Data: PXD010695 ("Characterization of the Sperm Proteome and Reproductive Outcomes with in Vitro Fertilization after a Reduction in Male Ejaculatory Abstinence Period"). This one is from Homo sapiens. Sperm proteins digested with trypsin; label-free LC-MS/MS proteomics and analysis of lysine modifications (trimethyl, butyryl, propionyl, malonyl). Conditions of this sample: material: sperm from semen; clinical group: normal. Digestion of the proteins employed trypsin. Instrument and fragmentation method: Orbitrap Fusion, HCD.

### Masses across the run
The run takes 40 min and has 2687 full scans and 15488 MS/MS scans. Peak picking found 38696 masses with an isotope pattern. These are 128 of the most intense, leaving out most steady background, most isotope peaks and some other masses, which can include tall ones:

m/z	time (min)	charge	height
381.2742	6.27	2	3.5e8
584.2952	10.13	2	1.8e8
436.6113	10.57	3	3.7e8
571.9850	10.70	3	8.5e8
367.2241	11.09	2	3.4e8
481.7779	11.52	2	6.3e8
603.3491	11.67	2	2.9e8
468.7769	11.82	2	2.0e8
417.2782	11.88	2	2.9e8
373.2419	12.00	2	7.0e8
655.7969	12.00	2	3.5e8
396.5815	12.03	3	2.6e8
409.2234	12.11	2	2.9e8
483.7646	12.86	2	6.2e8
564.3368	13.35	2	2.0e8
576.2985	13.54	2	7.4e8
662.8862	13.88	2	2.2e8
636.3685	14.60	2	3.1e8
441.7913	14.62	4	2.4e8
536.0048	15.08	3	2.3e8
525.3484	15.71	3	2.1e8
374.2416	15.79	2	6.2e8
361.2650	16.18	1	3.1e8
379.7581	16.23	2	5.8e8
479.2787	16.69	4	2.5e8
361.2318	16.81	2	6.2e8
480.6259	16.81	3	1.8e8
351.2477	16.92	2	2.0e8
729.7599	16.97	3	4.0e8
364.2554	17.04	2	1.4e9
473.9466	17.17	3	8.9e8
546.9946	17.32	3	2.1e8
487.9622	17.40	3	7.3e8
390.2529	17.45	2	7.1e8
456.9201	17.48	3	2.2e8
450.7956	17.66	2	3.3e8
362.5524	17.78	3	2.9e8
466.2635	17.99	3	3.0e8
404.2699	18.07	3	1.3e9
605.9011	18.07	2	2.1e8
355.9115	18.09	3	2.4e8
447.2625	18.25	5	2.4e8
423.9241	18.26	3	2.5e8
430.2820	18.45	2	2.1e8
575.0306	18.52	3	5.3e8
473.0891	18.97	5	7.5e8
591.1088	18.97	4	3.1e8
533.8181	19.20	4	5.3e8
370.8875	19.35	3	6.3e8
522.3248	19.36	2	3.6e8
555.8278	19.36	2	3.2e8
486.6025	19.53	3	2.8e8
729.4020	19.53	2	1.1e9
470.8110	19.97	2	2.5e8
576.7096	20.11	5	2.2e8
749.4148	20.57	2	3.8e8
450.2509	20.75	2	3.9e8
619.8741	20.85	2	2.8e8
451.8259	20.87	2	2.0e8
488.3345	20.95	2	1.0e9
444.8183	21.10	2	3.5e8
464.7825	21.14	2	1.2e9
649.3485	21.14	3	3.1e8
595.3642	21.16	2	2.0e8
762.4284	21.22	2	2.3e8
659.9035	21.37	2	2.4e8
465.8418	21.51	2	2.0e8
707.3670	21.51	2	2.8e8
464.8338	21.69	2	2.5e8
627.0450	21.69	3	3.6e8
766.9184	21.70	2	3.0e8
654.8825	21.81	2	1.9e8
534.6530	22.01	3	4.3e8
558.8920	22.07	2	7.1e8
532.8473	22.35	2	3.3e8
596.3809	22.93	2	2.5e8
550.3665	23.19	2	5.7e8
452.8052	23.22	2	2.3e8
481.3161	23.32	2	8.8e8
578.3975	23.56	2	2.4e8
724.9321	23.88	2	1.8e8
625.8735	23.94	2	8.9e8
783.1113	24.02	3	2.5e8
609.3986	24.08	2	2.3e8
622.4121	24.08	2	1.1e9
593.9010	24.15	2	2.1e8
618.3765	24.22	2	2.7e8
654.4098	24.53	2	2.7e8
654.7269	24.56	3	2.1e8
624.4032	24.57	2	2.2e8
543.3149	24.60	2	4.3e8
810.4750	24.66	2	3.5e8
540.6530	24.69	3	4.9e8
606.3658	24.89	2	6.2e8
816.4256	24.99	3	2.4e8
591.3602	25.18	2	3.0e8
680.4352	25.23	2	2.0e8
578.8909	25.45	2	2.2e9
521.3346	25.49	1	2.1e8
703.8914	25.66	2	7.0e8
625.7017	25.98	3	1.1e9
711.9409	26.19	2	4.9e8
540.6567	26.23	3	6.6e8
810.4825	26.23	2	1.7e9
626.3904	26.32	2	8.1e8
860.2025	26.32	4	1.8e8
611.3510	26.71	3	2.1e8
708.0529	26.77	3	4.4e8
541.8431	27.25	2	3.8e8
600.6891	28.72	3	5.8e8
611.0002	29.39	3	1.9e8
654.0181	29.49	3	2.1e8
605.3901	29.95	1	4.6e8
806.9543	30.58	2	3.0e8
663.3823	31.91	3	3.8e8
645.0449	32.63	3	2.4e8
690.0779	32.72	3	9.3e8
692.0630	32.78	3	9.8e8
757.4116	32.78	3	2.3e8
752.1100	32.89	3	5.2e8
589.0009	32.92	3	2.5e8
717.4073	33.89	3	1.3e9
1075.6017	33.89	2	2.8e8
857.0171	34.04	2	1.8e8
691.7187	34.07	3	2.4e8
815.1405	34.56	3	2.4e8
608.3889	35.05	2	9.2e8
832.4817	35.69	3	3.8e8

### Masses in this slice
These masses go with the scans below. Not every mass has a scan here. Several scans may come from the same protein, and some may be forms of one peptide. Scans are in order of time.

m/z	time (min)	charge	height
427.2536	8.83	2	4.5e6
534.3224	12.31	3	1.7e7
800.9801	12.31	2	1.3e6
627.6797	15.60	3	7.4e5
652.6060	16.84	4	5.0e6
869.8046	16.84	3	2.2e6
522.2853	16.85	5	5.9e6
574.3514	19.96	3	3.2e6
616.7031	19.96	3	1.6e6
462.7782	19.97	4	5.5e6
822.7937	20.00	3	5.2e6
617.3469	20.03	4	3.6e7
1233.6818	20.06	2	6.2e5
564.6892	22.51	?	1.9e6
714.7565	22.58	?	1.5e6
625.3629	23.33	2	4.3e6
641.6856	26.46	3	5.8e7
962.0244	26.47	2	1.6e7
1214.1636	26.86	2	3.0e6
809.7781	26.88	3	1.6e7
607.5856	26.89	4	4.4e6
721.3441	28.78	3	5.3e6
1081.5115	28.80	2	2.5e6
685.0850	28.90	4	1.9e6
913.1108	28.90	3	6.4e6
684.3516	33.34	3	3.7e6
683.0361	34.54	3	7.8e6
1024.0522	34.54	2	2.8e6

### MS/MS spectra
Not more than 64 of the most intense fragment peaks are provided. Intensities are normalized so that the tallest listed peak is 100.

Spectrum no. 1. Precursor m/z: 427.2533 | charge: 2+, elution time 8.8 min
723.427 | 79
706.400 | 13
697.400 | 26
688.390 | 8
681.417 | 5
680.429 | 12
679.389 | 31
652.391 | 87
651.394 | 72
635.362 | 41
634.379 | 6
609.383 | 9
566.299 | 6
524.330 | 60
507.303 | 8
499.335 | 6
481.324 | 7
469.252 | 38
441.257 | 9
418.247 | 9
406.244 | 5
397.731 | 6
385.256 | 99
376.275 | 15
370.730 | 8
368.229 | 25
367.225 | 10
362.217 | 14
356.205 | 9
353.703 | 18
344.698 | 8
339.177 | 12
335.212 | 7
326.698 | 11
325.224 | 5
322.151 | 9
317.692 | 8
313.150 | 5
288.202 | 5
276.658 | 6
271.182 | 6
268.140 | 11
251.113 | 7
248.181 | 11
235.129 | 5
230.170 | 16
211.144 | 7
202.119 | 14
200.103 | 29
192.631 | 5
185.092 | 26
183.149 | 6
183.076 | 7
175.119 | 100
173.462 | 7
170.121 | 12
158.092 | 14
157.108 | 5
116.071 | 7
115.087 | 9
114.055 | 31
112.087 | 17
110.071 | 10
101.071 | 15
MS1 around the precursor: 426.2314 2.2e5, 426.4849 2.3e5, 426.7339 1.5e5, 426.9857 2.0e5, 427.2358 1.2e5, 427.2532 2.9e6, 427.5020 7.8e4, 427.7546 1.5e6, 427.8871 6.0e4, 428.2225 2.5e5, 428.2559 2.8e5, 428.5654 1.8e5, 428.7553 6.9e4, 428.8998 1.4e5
Best candidate: [Acetyl]-AAQRPLR, probability 99%
Source protein: Esterase OVCA2 (OVCA2, Q8WZ82)
Peak identities:
immonium Q	101.071
immonium R-NH3	112.087
b1	114.055
y1-H2O	157.108
y1-NH3	158.092
y1	175.119
int. PL-CO	183.149
b2	185.092
int. AQ	200.103
int. PL	211.144
b4^2	235.129
y4^2	271.182
y2	288.202
b3	313.150
y5-NH3^2	326.698
y5^2	335.212
int. AQR	356.205
y6-NH3^2	362.217
y3-NH3	368.229
y6^2	370.730
y3	385.256
prec-H2O^2	418.247
a4	441.257
b4	469.252
y4-NH3	524.330
b5	566.299
a6	651.394
y5-NH3	652.391
b6	679.389
y6-NH3	723.427

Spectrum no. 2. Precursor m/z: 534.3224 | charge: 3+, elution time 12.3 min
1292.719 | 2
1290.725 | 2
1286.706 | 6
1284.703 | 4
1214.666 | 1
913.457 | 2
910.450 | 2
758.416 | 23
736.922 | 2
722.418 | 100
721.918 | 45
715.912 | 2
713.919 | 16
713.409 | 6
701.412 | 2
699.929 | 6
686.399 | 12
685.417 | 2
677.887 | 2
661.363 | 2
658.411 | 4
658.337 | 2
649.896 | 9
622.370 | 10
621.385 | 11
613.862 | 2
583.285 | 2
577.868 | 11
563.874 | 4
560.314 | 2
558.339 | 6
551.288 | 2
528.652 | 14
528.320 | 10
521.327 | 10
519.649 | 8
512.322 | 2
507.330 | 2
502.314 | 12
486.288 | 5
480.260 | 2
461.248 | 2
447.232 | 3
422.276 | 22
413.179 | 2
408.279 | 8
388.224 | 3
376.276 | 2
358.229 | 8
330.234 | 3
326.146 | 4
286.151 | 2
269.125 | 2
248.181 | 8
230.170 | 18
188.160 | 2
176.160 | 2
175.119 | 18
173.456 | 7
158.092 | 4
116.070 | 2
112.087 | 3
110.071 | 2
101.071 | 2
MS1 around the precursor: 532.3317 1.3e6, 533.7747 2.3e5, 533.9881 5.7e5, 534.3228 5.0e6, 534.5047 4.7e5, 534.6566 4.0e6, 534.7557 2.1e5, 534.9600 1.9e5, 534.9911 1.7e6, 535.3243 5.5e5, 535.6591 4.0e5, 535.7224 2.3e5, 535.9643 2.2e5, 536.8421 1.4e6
Best candidate: [TMT6plex]-QQK[TMT6plex]PTLSGQR, probability 99%
Source protein: eIF5-mimic protein 2 (BZW1, Q7L1Q6)
Peak identities:
immonium Q	101.071
immonium R-NH3	112.087
y1-NH3	158.092
y1	175.119
cleaved tag	230.170
y2-NH3	286.151
a1	330.234
b1	358.229
b3^2	422.276
y4	447.232
b2	486.288
b5-H2O^2	512.322
b5^2	521.327
prec-H2O^3	528.320
prec-NH3^3	528.652
y8^2	558.339
y5	560.314
b6^2	577.868
y9-NH3^2	613.862
b7^2	621.385
y9^2	622.370
b8^2	649.896
y6	661.363
b9^2	713.919
y7	758.416

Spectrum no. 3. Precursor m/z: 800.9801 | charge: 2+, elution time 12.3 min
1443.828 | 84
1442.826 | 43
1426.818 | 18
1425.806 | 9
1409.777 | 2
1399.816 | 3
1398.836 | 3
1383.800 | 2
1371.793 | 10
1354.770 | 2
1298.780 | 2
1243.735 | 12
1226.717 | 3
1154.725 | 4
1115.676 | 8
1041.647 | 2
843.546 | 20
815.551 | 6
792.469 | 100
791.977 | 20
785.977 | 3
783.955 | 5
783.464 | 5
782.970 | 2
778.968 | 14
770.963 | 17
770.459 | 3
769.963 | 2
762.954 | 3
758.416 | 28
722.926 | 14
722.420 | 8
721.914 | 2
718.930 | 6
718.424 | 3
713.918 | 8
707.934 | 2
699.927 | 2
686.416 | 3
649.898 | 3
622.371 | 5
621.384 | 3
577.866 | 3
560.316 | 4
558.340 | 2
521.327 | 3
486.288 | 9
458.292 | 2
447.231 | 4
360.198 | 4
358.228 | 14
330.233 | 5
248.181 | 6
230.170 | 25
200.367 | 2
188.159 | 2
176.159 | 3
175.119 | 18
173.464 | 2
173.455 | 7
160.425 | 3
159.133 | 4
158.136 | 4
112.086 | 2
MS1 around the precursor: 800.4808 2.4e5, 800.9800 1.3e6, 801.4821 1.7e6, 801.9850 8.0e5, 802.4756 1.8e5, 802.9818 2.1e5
The same neutral mass as scan 2, in a different charge state and at about the same time. Recurring here: that scan's b8^2, b9^2, y1, y4, y5, y7, y8^2 and y9^2.
Best candidate: [TMT6plex]-QQK[TMT6plex]PTLSGQR, probability 99%
Source protein: eIF5-mimic protein 2 (BZW1, Q7L1Q6)
Peak identities:
immonium R-NH3	112.086
y1	175.119
cleaved tag	230.170
a1	330.233
b1	358.228
y3	360.198
y4	447.231
a2	458.292
b2	486.288
b5^2	521.327
y8^2	558.340
y5	560.316
b6^2	577.866
b7^2	621.384
y9^2	622.371
b8^2	649.898
b9^2	713.918
y7	758.416
prec-H2O^2	791.977
prec-NH3^2	792.469
a3	815.551
b3	843.546
b5	1041.647
y8	1115.676
b6	1154.725
y9-NH3	1226.717
y9	1243.735
b8	1298.780

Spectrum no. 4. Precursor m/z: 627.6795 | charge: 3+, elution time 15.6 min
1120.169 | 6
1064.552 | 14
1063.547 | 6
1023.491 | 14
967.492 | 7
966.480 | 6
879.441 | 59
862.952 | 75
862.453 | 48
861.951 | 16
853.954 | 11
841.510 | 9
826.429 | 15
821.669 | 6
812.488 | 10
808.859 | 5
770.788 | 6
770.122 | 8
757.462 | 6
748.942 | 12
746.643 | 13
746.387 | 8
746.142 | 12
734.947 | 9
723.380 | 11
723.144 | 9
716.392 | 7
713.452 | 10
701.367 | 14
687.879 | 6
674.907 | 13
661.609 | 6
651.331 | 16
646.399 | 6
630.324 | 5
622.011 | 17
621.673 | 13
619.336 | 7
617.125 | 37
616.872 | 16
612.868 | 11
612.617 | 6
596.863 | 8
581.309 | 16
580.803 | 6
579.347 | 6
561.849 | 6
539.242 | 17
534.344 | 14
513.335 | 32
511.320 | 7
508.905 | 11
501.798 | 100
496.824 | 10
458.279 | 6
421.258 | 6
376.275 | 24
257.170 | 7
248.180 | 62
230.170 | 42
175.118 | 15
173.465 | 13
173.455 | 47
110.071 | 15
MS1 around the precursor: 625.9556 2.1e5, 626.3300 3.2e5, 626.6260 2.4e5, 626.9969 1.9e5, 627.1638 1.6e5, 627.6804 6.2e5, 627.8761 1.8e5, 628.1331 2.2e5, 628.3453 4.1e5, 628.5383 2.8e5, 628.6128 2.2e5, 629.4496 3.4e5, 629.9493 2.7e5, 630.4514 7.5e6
Best candidate: [TMT6plex]-GYGGSIDSGPASAK[TMT6plex]R, probability 99%
Source protein: Disintegrin and metalloproteinase domain-containing protein 21 (ADAM21, Q9UKJ8)
Peak identities:
y1	175.118
cleaved tag	230.170
y6-NH3^2	421.258
y7^2	458.279
y8^2	501.798
prec-H2O^3	621.673
prec-NH3^3	622.011
b5	651.331
y12^2	687.879
y13^2	716.392
y6-NH3	841.510
b14^2	853.954
b7	879.441
b8	966.480
b9	1023.491

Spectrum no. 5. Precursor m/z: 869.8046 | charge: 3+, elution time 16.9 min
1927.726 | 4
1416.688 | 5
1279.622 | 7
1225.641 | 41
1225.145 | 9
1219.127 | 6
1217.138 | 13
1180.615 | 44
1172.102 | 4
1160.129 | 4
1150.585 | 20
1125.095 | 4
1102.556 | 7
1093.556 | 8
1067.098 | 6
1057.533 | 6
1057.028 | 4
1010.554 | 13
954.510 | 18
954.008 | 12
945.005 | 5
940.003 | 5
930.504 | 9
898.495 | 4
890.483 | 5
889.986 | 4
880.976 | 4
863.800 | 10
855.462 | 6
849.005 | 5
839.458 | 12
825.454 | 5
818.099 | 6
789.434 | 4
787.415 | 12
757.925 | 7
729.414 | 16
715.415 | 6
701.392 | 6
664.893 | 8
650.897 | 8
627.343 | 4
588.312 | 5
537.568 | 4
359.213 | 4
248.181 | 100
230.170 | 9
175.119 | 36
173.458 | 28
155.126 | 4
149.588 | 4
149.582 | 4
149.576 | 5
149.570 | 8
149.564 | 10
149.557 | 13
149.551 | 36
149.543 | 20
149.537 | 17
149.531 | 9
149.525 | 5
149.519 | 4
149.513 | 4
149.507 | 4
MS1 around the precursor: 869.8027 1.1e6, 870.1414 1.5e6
Best candidate: [TMT6plex]-TK[TMT6plex]ESISSHEGYTQIIANDR, probability 90%
Source protein: Protein Flattop (CFAP126, Q5VTH2)
Peak identities:
y1	175.119
cleaved tag	230.170
y5	588.312
b8^2	664.893
y6	701.392
b9^2	729.414
b10^2	757.925
b11^2	839.458
prec-H2O^3	863.800
b12-H2O^2	880.976
b12^2	889.986
b12^2+i	890.483
y8	930.504
b13-H2O^2	945.005
b13^2	954.008
b13^2+i	954.510
b14^2	1010.554
b15^2	1067.098
y9	1093.556
y10	1150.585
b18^2	1217.138
y11	1279.622
y12	1416.688

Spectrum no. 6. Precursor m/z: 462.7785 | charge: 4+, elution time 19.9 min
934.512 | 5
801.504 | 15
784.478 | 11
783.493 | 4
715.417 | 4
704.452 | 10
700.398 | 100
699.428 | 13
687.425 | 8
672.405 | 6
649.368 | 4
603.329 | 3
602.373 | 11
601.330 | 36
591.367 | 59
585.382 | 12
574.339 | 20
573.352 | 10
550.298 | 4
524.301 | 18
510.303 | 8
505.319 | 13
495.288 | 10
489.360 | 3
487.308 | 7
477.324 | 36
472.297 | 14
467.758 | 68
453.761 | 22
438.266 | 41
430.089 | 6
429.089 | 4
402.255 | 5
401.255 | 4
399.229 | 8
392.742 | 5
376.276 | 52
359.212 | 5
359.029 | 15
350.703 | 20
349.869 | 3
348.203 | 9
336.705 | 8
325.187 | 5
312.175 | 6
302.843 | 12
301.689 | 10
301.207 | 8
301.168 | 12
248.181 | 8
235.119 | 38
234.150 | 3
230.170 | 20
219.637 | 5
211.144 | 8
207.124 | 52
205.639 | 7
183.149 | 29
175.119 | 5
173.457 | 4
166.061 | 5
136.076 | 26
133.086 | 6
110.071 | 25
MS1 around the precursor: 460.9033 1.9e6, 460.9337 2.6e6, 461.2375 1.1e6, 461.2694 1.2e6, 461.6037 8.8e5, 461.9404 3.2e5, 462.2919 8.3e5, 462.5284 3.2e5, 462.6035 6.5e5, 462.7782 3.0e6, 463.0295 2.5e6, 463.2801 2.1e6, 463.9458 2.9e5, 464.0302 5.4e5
Best candidate: [TMT6plex]-AHYVPHLPINTK[TMT6plex], probability 99%
Source protein: Stabilizer of axonemal microtubules 1 (SAXO1, Q8IYX7)
Peak identities:
immonium H	110.071
immonium Y	136.076
int. LP-CO	183.149
int. PH-CO	207.124
int. LP	211.144
b2^2	219.637
cleaved tag	230.170
int. PH	235.119
b3^2	301.168
b1	301.207
b6^3	312.175
int. PIN	325.187
int. PHL	348.203
b7^3	349.869
b4^2	350.703
y1	376.276
y5-NH3^2	392.742
b5^2	399.229
y5^2	401.255
b2	438.266
b6^2	467.758
y2	477.324
b7^2	524.301
y3-H2O	573.352
y3-NH3	574.339
y3	591.367
b3	601.330
a4	672.405
y4-NH3	687.425
b4	700.398
y4	704.452
y5-H2O	783.493
y5-NH3	784.478
y5	801.504
b6	934.512

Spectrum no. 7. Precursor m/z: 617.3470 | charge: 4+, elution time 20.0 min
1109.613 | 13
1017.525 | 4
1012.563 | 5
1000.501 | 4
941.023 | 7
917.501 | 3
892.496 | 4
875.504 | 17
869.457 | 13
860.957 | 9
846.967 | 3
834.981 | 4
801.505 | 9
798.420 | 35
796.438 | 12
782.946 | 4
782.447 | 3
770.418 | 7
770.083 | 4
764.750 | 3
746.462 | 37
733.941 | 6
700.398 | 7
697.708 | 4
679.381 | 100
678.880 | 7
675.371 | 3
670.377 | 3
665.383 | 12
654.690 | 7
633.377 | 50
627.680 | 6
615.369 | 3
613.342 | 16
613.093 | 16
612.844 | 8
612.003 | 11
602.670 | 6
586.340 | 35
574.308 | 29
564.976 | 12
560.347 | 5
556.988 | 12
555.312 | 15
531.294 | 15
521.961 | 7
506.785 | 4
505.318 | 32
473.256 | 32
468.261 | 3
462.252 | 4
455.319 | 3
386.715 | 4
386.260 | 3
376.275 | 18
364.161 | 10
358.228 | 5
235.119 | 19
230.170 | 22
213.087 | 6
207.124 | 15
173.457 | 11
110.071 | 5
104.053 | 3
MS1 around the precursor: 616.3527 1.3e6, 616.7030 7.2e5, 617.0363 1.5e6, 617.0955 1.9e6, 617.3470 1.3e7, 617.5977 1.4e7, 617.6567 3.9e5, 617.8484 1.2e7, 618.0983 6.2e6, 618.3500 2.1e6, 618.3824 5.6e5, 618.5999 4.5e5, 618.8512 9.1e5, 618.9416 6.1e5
Best candidate: [TMT6plex]-QDLPDAMK[TMT6plex]PHEIQEK[TMT6plex], probability 99%
Source protein: ADP-ribosylation factor 6 (ARF6, P62330)
Peak identities:
immonium M	104.053
immonium H	110.071
int. PH-CO	207.124
int. PD	213.087
cleaved tag	230.170
int. PH	235.119
b1	358.228
int. PHE	364.161
y1	376.275
int. K[TMT6plex]P	455.319
b2	473.256
y2	505.318
y6^2	506.785
b10^3	531.294
y7^2	555.312
y10^3	556.988
int. AMK[TMT6plex]	560.347
b11^3	574.308
b3	586.340
b12^3	612.003
prec-H2O^4	612.844
prec-NH3^4	613.093
prec-NH3^4+i	613.342
y3-H2O	615.369
y12^3	627.680
y3	633.377
b13^3	654.690
y13^3	665.383
b8-H2O^2	670.377
int. DAMK[TMT6plex]	675.371
b8^2	679.381
b14^3	697.708
y8^2	733.941
y4	746.462
b10^2	796.438
b5	798.420
y10^2	834.981
b11^2	860.957
b6	869.457
y5	875.504
y11^2	892.496
b12^2	917.501
y12^2	941.023
b7	1000.501
y6	1012.563
y7	1109.613

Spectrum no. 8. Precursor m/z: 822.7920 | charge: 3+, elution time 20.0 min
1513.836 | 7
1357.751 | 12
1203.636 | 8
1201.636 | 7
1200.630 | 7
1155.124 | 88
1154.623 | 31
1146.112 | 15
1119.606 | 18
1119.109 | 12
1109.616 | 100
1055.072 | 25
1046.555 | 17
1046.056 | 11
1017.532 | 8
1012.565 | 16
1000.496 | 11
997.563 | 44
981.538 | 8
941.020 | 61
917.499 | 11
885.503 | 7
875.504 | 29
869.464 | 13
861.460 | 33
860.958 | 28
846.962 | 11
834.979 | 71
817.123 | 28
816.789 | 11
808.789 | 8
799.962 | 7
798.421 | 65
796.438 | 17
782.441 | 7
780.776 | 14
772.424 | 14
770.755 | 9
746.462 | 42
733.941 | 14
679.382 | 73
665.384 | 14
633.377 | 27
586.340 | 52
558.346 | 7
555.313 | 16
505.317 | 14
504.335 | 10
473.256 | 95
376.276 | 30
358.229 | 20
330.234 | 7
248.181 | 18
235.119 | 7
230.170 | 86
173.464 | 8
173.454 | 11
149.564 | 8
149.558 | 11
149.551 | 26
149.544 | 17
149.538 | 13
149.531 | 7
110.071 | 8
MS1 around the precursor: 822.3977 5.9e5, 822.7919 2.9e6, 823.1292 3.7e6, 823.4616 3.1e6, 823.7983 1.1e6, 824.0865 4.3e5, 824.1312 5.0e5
The same neutral mass as scan 7, in a different charge state and at about the same time. The peaks in common include that scan's y4, y5, y6, y7, y7^2, y8^2, y10^2 and y12^2.
Best candidate: [TMT6plex]-QDLPDAMK[TMT6plex]PHEIQEK[TMT6plex], probability 99%
Source protein: ADP-ribosylation factor 6 (ARF6, P62330)
Peak identities:
immonium H	110.071
cleaved tag	230.170
int. PH	235.119
a1	330.234
b1	358.229
y1	376.276
b2	473.256
y2	505.317
y7^2	555.313
a3	558.346
b3	586.340
y3	633.377
b4-H2O	665.384
b8^2	679.382
y8^2	733.941
y4	746.462
int. PDAMK[TMT6plex]	772.424
b10^2	796.438
b5	798.421
prec-H2O^3	816.789
prec-NH3^3	817.123
y10^2	834.979
b11^2	860.958
b11^2+i	861.460
b6	869.464
y5	875.504
b12^2	917.499
y12^2	941.020
b13^2	981.538
y13^2	997.563
b7	1000.496
y6	1012.565
b14^2	1046.056
y14-NH3^2	1046.555
y14^2	1055.072
y7	1109.616
b8	1357.751

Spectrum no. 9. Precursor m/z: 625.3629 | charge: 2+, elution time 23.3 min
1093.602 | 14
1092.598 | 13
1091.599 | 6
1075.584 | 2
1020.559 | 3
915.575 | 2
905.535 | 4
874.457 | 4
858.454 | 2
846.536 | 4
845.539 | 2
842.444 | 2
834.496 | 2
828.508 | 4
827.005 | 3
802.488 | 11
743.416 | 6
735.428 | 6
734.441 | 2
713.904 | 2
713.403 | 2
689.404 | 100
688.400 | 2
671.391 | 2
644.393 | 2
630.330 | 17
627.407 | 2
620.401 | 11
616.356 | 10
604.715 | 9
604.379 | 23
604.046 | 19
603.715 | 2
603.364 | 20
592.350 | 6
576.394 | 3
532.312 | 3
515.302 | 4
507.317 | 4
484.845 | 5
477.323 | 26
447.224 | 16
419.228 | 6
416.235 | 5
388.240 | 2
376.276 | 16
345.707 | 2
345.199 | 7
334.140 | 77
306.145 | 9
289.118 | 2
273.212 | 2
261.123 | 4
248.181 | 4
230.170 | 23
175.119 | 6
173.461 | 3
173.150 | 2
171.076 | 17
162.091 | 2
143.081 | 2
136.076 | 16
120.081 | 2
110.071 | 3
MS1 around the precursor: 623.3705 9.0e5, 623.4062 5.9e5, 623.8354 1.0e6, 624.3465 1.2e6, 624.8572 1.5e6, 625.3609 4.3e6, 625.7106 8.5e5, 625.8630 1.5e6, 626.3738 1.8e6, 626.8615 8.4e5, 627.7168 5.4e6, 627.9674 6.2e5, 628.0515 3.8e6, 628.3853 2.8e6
Best candidate: [TMT6plex]-DAVDLMK[TMT6plex], probability 99%
Source protein: Serine hydrolase BPHL (BPHL, Q86WA6)
Peak identities:
cleaved tag	230.170
b1	345.199
y1	376.276
a2	388.240
b2	416.235
y2	507.317
b3	515.302
prec-H2O^2	616.356
y3	620.401
b4	630.330
y4	735.428
b5	743.416
y5	834.496
b6	874.457
y6	905.535

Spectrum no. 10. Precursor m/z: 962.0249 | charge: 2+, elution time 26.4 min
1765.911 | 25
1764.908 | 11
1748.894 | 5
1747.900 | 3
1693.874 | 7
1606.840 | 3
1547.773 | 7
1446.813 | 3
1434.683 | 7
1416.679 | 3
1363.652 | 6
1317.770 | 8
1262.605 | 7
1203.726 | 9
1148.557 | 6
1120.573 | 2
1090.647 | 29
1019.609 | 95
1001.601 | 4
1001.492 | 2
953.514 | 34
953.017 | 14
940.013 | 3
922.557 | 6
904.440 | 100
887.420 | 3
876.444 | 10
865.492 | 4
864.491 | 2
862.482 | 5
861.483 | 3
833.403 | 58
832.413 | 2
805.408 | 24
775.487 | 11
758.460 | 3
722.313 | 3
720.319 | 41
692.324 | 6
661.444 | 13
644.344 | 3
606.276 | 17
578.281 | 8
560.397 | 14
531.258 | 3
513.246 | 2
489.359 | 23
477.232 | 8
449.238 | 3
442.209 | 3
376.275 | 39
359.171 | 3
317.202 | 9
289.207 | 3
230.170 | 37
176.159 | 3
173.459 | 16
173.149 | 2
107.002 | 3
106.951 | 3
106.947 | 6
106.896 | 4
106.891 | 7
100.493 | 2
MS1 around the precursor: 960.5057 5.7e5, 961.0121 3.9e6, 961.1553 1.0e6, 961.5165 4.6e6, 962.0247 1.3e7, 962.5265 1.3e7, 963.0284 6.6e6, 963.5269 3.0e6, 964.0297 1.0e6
Best candidate: [TMT6plex]-SC[Carbamidomethyl]ENLAPFNTALK[TMT6plex], probability 99%
Source protein: Aminoacyl tRNA synthase complex-interacting multifunctional protein 2 (AIMP2, Q13155)
Peak identities:
cleaved tag	230.170
a1	289.207
b1	317.202
int. PFN	359.171
y1	376.275
a2	449.238
b2	477.232
y2	489.359
int. PFNTA	531.258
y3	560.397
a3	578.281
b3	606.276
int. PFNTAL	644.344
y4	661.444
a4	692.324
b4	720.319
y5-NH3	758.460
y5	775.487
a5	805.408
b5	833.403
a6	876.444
b6-NH3	887.420
b6	904.440
y6	922.557
prec-H2O^2	953.017
prec-NH3^2	953.514
b7	1001.492
y7-H2O	1001.601
y7	1019.609
y8	1090.647
a8	1120.573
b8	1148.557
y9	1203.726
b9	1262.605
y10	1317.770
b10	1363.652
b11-H2O	1416.679
b11	1434.683
y11	1446.813
b12	1547.773
y12	1606.840

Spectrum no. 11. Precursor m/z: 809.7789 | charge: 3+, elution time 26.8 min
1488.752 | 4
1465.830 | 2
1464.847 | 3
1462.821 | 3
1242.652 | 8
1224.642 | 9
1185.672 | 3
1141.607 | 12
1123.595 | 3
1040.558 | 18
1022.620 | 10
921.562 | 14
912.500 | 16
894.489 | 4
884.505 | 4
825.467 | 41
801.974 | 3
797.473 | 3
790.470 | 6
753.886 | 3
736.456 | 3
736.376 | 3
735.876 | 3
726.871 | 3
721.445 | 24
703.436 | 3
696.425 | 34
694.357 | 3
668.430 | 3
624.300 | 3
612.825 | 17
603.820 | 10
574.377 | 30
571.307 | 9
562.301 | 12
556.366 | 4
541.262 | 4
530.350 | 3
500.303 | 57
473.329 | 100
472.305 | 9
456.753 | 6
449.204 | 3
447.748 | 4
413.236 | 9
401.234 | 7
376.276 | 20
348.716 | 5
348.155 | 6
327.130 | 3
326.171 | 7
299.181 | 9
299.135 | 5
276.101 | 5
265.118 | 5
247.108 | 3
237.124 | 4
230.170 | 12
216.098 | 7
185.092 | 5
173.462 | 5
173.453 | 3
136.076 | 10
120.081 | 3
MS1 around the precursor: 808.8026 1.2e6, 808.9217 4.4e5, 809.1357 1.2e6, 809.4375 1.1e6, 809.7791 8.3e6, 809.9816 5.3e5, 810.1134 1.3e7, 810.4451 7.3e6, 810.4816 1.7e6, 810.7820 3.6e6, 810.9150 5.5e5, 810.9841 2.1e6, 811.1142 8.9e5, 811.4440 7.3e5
Best candidate: [TMT6plex]-GNVPVESQTTYTISFTPK[TMT6plex], probability 99%
Source protein: Stabilizer of axonemal microtubules 1 (SAXO1, Q8IYX7)
Peak identities:
immonium F	120.081
immonium Y	136.076
int. SQ	216.098
cleaved tag	230.170
int. TY-CO	237.124
int. TY-H2O	247.108
int. TY	265.118
int. PVE	326.171
y1	376.276
b2	401.234
a3	472.305
y2	473.329
b3	500.303
int. PVESQ	541.262
y3-H2O	556.366
y3	574.377
a5	668.430
b5	696.425
y4-H2O	703.436
y4	721.445
y5-H2O	790.470
a6	797.473
b6	825.467
a7	884.505
b7-H2O	894.489
b7	912.500
y6	921.562
b8	1040.558
b9-H2O	1123.595
b9	1141.607
y8	1185.672
b10-H2O	1224.642
b10	1242.652
b12-H2O	1488.752

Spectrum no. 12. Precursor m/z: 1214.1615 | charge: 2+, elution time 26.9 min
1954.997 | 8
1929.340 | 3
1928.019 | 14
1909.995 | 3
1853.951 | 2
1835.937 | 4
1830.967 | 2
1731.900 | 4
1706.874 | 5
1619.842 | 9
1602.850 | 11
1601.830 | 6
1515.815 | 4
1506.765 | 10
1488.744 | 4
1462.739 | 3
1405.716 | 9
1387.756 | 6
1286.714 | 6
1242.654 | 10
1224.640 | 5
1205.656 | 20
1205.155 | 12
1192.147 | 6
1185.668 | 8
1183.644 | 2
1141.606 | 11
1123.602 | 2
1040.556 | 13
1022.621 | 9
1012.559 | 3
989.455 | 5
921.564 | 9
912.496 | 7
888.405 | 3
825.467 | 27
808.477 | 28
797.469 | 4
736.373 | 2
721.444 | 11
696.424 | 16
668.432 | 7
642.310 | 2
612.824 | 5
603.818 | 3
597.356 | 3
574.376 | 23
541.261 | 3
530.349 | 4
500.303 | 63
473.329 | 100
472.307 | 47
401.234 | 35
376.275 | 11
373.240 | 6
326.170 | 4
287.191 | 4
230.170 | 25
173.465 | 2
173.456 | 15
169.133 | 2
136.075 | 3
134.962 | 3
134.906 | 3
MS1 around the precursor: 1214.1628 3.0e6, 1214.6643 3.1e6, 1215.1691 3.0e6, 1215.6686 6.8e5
Same neutral mass as scan 11, at another charge and at about the same time. The peaks in common include that scan's b9, b10, y1, y2, y3, y4, y6 and y8.
Best candidate: [TMT6plex]-GNVPVESQTTYTISFTPK[TMT6plex], probability 99%
Source protein: Stabilizer of axonemal microtubules 1 (SAXO1, Q8IYX7)
Peak identities:
immonium Y	136.075
cleaved tag	230.170
b1	287.191
int. PVE	326.170
a2	373.240
y1	376.275
b2	401.234
a3	472.307
y2	473.329
b3	500.303
int. PVESQ	541.261
y3	574.376
b4	597.356
int. PVESQT	642.310
a5	668.432
b5	696.424
y4	721.444
a6	797.469
y5	808.477
b6	825.467
b7	912.496
y6	921.564
a8	1012.559
b8	1040.556
b9-H2O	1123.602
b9	1141.606
y8	1185.668
prec-H2O^2	1205.155
prec-NH3^2	1205.656
b10-H2O	1224.640
b10	1242.654
y9	1286.714
y10	1387.756
b11	1405.716
b12-H2O	1488.744
b12	1506.765
y11	1515.815
b13-H2O	1601.830
y12	1602.850
b13	1619.842
b14	1706.874
y13	1731.900
y14	1830.967
b15-H2O	1835.937
b15	1853.951
y15-H2O	1909.995
y15	1928.019
b16	1954.997

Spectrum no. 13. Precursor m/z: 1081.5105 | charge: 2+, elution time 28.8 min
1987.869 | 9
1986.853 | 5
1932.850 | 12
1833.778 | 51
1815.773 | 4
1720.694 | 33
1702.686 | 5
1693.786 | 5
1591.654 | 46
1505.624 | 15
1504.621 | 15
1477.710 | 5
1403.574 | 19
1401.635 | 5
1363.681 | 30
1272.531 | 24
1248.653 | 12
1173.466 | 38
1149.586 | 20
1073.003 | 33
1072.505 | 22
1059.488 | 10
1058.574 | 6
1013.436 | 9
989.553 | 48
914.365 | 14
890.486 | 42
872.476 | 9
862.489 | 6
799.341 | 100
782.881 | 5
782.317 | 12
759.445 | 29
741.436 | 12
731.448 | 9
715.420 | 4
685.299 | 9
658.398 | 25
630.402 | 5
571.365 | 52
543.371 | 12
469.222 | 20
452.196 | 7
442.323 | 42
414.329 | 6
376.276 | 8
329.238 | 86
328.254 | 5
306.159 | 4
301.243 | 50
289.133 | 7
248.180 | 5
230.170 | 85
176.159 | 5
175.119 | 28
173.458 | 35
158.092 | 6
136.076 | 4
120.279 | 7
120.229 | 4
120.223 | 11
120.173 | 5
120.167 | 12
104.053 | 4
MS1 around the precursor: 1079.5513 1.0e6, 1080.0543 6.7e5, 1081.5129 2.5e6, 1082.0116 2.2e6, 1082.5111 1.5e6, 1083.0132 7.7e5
Best candidate: [TMT6plex]-VLESTMVC[Carbamidomethyl]VDNSEYMR, probability 99%
Source protein: 26S proteasome non-ATPase regulatory subunit 4 (PSMD4, P55036)
Peak identities:
immonium M	104.053
immonium Y	136.076
y1-NH3	158.092
y1	175.119
cleaved tag	230.170
y2-NH3	289.133
a1	301.243
y2	306.159
b1	329.238
a2	414.329
b2	442.323
y3-NH3	452.196
y3	469.222
a3	543.371
b3	571.365
a4	630.402
b4	658.398
y5	685.299
a5	731.448
b5-H2O	741.436
b5	759.445
y6-NH3	782.317
y6	799.341
a6	862.489
b6-H2O	872.476
b6	890.486
y7	914.365
b7	989.553
y8	1013.436
prec-H2O^2	1072.505
prec-NH3^2	1073.003
b8	1149.586
y9	1173.466
b9	1248.653
y10	1272.531
b10	1363.681
y11	1403.574
b11	1477.710
y12	1504.621
y12+i	1505.624
y13	1591.654
b13	1693.786
y14-H2O	1702.686
y14	1720.694
y15-H2O	1815.773
y15	1833.778

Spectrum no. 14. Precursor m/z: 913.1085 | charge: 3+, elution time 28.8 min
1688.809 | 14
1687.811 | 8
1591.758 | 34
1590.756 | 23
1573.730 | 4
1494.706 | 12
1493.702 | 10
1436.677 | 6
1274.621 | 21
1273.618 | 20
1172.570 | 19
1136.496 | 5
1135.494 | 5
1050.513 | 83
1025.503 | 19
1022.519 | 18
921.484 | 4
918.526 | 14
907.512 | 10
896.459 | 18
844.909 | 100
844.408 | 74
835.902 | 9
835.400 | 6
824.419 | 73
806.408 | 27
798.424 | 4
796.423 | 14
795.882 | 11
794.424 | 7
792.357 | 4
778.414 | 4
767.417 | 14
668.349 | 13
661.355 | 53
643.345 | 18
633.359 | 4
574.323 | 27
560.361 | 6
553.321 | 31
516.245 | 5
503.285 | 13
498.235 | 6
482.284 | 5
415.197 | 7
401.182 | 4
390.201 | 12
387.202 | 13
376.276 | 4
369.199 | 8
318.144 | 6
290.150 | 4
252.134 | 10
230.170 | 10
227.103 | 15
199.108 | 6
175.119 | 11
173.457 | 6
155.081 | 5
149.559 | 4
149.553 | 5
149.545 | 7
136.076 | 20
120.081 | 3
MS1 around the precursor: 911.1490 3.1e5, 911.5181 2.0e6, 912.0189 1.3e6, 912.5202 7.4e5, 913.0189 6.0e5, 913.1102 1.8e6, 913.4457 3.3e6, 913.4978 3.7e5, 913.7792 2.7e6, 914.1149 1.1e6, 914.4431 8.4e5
Best candidate: [TMT6plex]-C[Carbamidomethyl]LASYPEPPGYTFEEVDALGHR, probability 99%
Source protein: Stabilizer of axonemal microtubules 1 (SAXO1, Q8IYX7)
Peak identities:
immonium F	120.081
immonium Y	136.076
int. PG	155.081
y1	175.119
int. PE-CO	199.108
int. PE	227.103
cleaved tag	230.170
int. PPG	252.134
int. PGY	318.144
y3	369.199
b1	390.201
int. PPGY	415.197
y4	482.284
b2	503.285
int. PPGYT	516.245
y5	553.321
b3	574.323
a4	633.359
b4-H2O	643.345
b4	661.355
y6	668.349
y7	767.417
y14^2	795.882
a5	796.423
b5-H2O	806.408
b5	824.419
y15-H2O^2	835.400
y15-NH3^2	835.902
y15^2	844.408
y15^2+i	844.909
y8	896.459
a7	1022.519
y9	1025.503
b7	1050.513
y10	1172.570
y11	1273.618
y11+i	1274.621
y12	1436.677
y13	1493.702
y13+i	1494.706
y14-NH3	1573.730
y14	1590.756
y14+i	1591.758
y15	1687.811
y15+i	1688.809

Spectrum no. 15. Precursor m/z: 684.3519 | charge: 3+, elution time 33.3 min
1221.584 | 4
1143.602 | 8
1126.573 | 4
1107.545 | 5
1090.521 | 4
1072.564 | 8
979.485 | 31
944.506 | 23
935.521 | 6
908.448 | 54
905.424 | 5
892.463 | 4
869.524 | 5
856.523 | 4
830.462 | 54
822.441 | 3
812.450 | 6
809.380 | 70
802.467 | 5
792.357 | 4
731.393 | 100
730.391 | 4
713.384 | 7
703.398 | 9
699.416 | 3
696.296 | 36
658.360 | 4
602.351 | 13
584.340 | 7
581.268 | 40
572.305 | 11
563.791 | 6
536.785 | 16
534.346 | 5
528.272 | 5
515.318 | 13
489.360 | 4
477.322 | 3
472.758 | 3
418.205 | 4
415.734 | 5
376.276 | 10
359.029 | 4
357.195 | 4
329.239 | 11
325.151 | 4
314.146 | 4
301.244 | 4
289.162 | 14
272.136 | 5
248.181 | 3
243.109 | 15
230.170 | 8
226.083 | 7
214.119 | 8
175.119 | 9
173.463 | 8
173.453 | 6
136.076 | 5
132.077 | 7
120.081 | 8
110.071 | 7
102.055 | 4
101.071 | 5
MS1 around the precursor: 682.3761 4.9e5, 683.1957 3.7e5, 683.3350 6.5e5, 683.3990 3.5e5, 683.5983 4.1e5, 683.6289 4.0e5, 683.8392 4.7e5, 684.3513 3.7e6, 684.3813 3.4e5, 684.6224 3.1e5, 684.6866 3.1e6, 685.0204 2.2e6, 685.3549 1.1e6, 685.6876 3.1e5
Best candidate: [TMT6plex]-VWSEVNQAVLDYENR, probability 99%
Source protein: Glucose-induced degradation protein 8 homolog (GID8, Q9NWU2)
Peak identities:
immonium Q	101.071
immonium E	102.055
immonium Y	136.076
y1	175.119
int. VN	214.119
cleaved tag	230.170
int. NQ	243.109
y2-NH3	272.136
y2	289.162
a1	301.244
int. NQA	314.146
b1	329.239
y3	418.205
b2	515.318
y4	581.268
b3-H2O	584.340
b3	602.351
y5	696.296
a4	703.398
b4-H2O	713.384
b4	731.393
y6-NH3	792.357
a5	802.467
y6	809.380
b5-H2O	812.450
b5	830.462
y7	908.448
b6	944.506
y8	979.485
b7	1072.564
y9-NH3	1090.521
y9	1107.545
b8-NH3	1126.573
b8	1143.602
y10	1221.584

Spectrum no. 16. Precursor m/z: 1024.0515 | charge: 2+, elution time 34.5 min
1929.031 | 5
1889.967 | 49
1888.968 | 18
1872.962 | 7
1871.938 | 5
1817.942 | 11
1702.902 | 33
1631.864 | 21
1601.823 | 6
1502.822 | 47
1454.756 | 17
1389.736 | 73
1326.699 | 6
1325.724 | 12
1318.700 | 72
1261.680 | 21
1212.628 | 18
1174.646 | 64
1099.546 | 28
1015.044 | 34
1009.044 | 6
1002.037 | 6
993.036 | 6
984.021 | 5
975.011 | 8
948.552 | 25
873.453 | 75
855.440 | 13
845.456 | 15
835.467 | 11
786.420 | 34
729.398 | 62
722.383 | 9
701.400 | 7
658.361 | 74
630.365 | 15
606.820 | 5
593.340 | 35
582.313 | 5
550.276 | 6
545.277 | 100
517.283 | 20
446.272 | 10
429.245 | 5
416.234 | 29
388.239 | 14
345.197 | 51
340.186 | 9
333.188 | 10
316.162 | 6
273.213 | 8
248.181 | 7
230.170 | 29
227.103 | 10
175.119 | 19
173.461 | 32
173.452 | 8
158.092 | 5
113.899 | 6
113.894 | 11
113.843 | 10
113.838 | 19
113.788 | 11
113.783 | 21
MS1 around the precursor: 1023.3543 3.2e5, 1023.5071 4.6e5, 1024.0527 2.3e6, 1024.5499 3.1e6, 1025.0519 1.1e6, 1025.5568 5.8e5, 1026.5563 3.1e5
Best candidate: [TMT6plex]-DAELAGSPELLEFLGTR, probability 99%
Source protein: HCLS1-binding protein 3 (HS1BP3, Q53T59)
Peak identities:
y1-NH3	158.092
y1	175.119
int. PE	227.103
cleaved tag	230.170
y3-NH3	316.162
y3	333.188
int. PEL	340.186
b1	345.197
a2	388.239
b2	416.234
y4-NH3	429.245
y4	446.272
a3	517.283
b3	545.277
int. PELLE	582.313
y5	593.340
a4	630.365
b4	658.361
a5	701.400
y6	722.383
b5	729.398
b6	786.420
y7	835.467
a7	845.456
b7-H2O	855.440
b7	873.453
y8	948.552
prec-H2O^2	1015.044
b9	1099.546
y10	1174.646
b10	1212.628
y11	1261.680
y12	1318.700
b11	1325.724
y13	1389.736
b12	1454.756
y14	1502.822
b13	1601.823
y15	1631.864
y16	1702.902

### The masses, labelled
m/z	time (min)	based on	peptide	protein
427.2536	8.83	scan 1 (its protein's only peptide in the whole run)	[Acetyl]-AAQRPLR	OVCA2 (rests on one peptide)
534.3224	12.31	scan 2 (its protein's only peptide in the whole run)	[TMT6plex]-QQK[TMT6plex]PTLSGQR	BZW1 (rests on one peptide)
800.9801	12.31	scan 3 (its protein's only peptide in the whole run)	[TMT6plex]-QQK[TMT6plex]PTLSGQR	BZW1 (rests on one peptide)
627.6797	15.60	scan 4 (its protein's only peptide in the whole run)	[TMT6plex]-GYGGSIDSGPASAK[TMT6plex]R	ADAM21 (rests on one peptide)
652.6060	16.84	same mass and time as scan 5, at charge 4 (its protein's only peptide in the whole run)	[TMT6plex]-TK[TMT6plex]ESISSHEGYTQIIANDR	CFAP126 (rests on one peptide)
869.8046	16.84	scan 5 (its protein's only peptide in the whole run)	[TMT6plex]-TK[TMT6plex]ESISSHEGYTQIIANDR	CFAP126 (rests on one peptide)
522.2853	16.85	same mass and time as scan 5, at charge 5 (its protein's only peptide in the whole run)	[TMT6plex]-TK[TMT6plex]ESISSHEGYTQIIANDR	CFAP126 (rests on one peptide)
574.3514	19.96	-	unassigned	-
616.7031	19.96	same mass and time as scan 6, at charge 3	[TMT6plex]-AHYVPHLPINTK[TMT6plex]	SAXO1
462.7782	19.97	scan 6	[TMT6plex]-AHYVPHLPINTK[TMT6plex]	SAXO1
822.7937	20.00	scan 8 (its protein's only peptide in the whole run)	[TMT6plex]-QDLPDAMK[TMT6plex]PHEIQEK[TMT6plex]	ARF6 (rests on one peptide)
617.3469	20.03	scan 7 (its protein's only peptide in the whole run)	[TMT6plex]-QDLPDAMK[TMT6plex]PHEIQEK[TMT6plex]	ARF6 (rests on one peptide)
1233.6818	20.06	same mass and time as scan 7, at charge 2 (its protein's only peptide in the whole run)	[TMT6plex]-QDLPDAMK[TMT6plex]PHEIQEK[TMT6plex]	ARF6 (rests on one peptide)
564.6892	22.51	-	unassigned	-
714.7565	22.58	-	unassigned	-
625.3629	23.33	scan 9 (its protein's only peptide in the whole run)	[TMT6plex]-DAVDLMK[TMT6plex]	BPHL (rests on one peptide)
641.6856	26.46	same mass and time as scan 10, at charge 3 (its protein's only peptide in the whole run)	[TMT6plex]-SC[Carbamidomethyl]ENLAPFNTALK[TMT6plex]	AIMP2 (rests on one peptide)
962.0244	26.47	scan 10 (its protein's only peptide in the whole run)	[TMT6plex]-SC[Carbamidomethyl]ENLAPFNTALK[TMT6plex]	AIMP2 (rests on one peptide)
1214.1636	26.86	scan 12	[TMT6plex]-GNVPVESQTTYTISFTPK[TMT6plex]	SAXO1
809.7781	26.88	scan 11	[TMT6plex]-GNVPVESQTTYTISFTPK[TMT6plex]	SAXO1
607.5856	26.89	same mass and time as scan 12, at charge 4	[TMT6plex]-GNVPVESQTTYTISFTPK[TMT6plex]	SAXO1
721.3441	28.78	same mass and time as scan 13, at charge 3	[TMT6plex]-VLESTMVC[Carbamidomethyl]VDNSEYMR	PSMD4
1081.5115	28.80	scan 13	[TMT6plex]-VLESTMVC[Carbamidomethyl]VDNSEYMR	PSMD4
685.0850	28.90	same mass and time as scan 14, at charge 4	[TMT6plex]-C[Carbamidomethyl]LASYPEPPGYTFEEVDALGHR	SAXO1
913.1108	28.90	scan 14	[TMT6plex]-C[Carbamidomethyl]LASYPEPPGYTFEEVDALGHR	SAXO1
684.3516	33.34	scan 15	[TMT6plex]-VWSEVNQAVLDYENR	GID8
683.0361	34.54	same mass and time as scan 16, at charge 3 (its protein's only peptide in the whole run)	[TMT6plex]-DAELAGSPELLEFLGTR	HS1BP3 (rests on one peptide)
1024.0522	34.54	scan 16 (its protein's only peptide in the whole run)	[TMT6plex]-DAELAGSPELLEFLGTR	HS1BP3 (rests on one peptide)

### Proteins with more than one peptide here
- Scans 6, 11, 12 and 14: 3 peptides of Stabilizer of axonemal microtubules 1 (SAXO1, Q8IYX7). These scans cover residues 376-387, 398-415 and 420-441 of its 474 residues.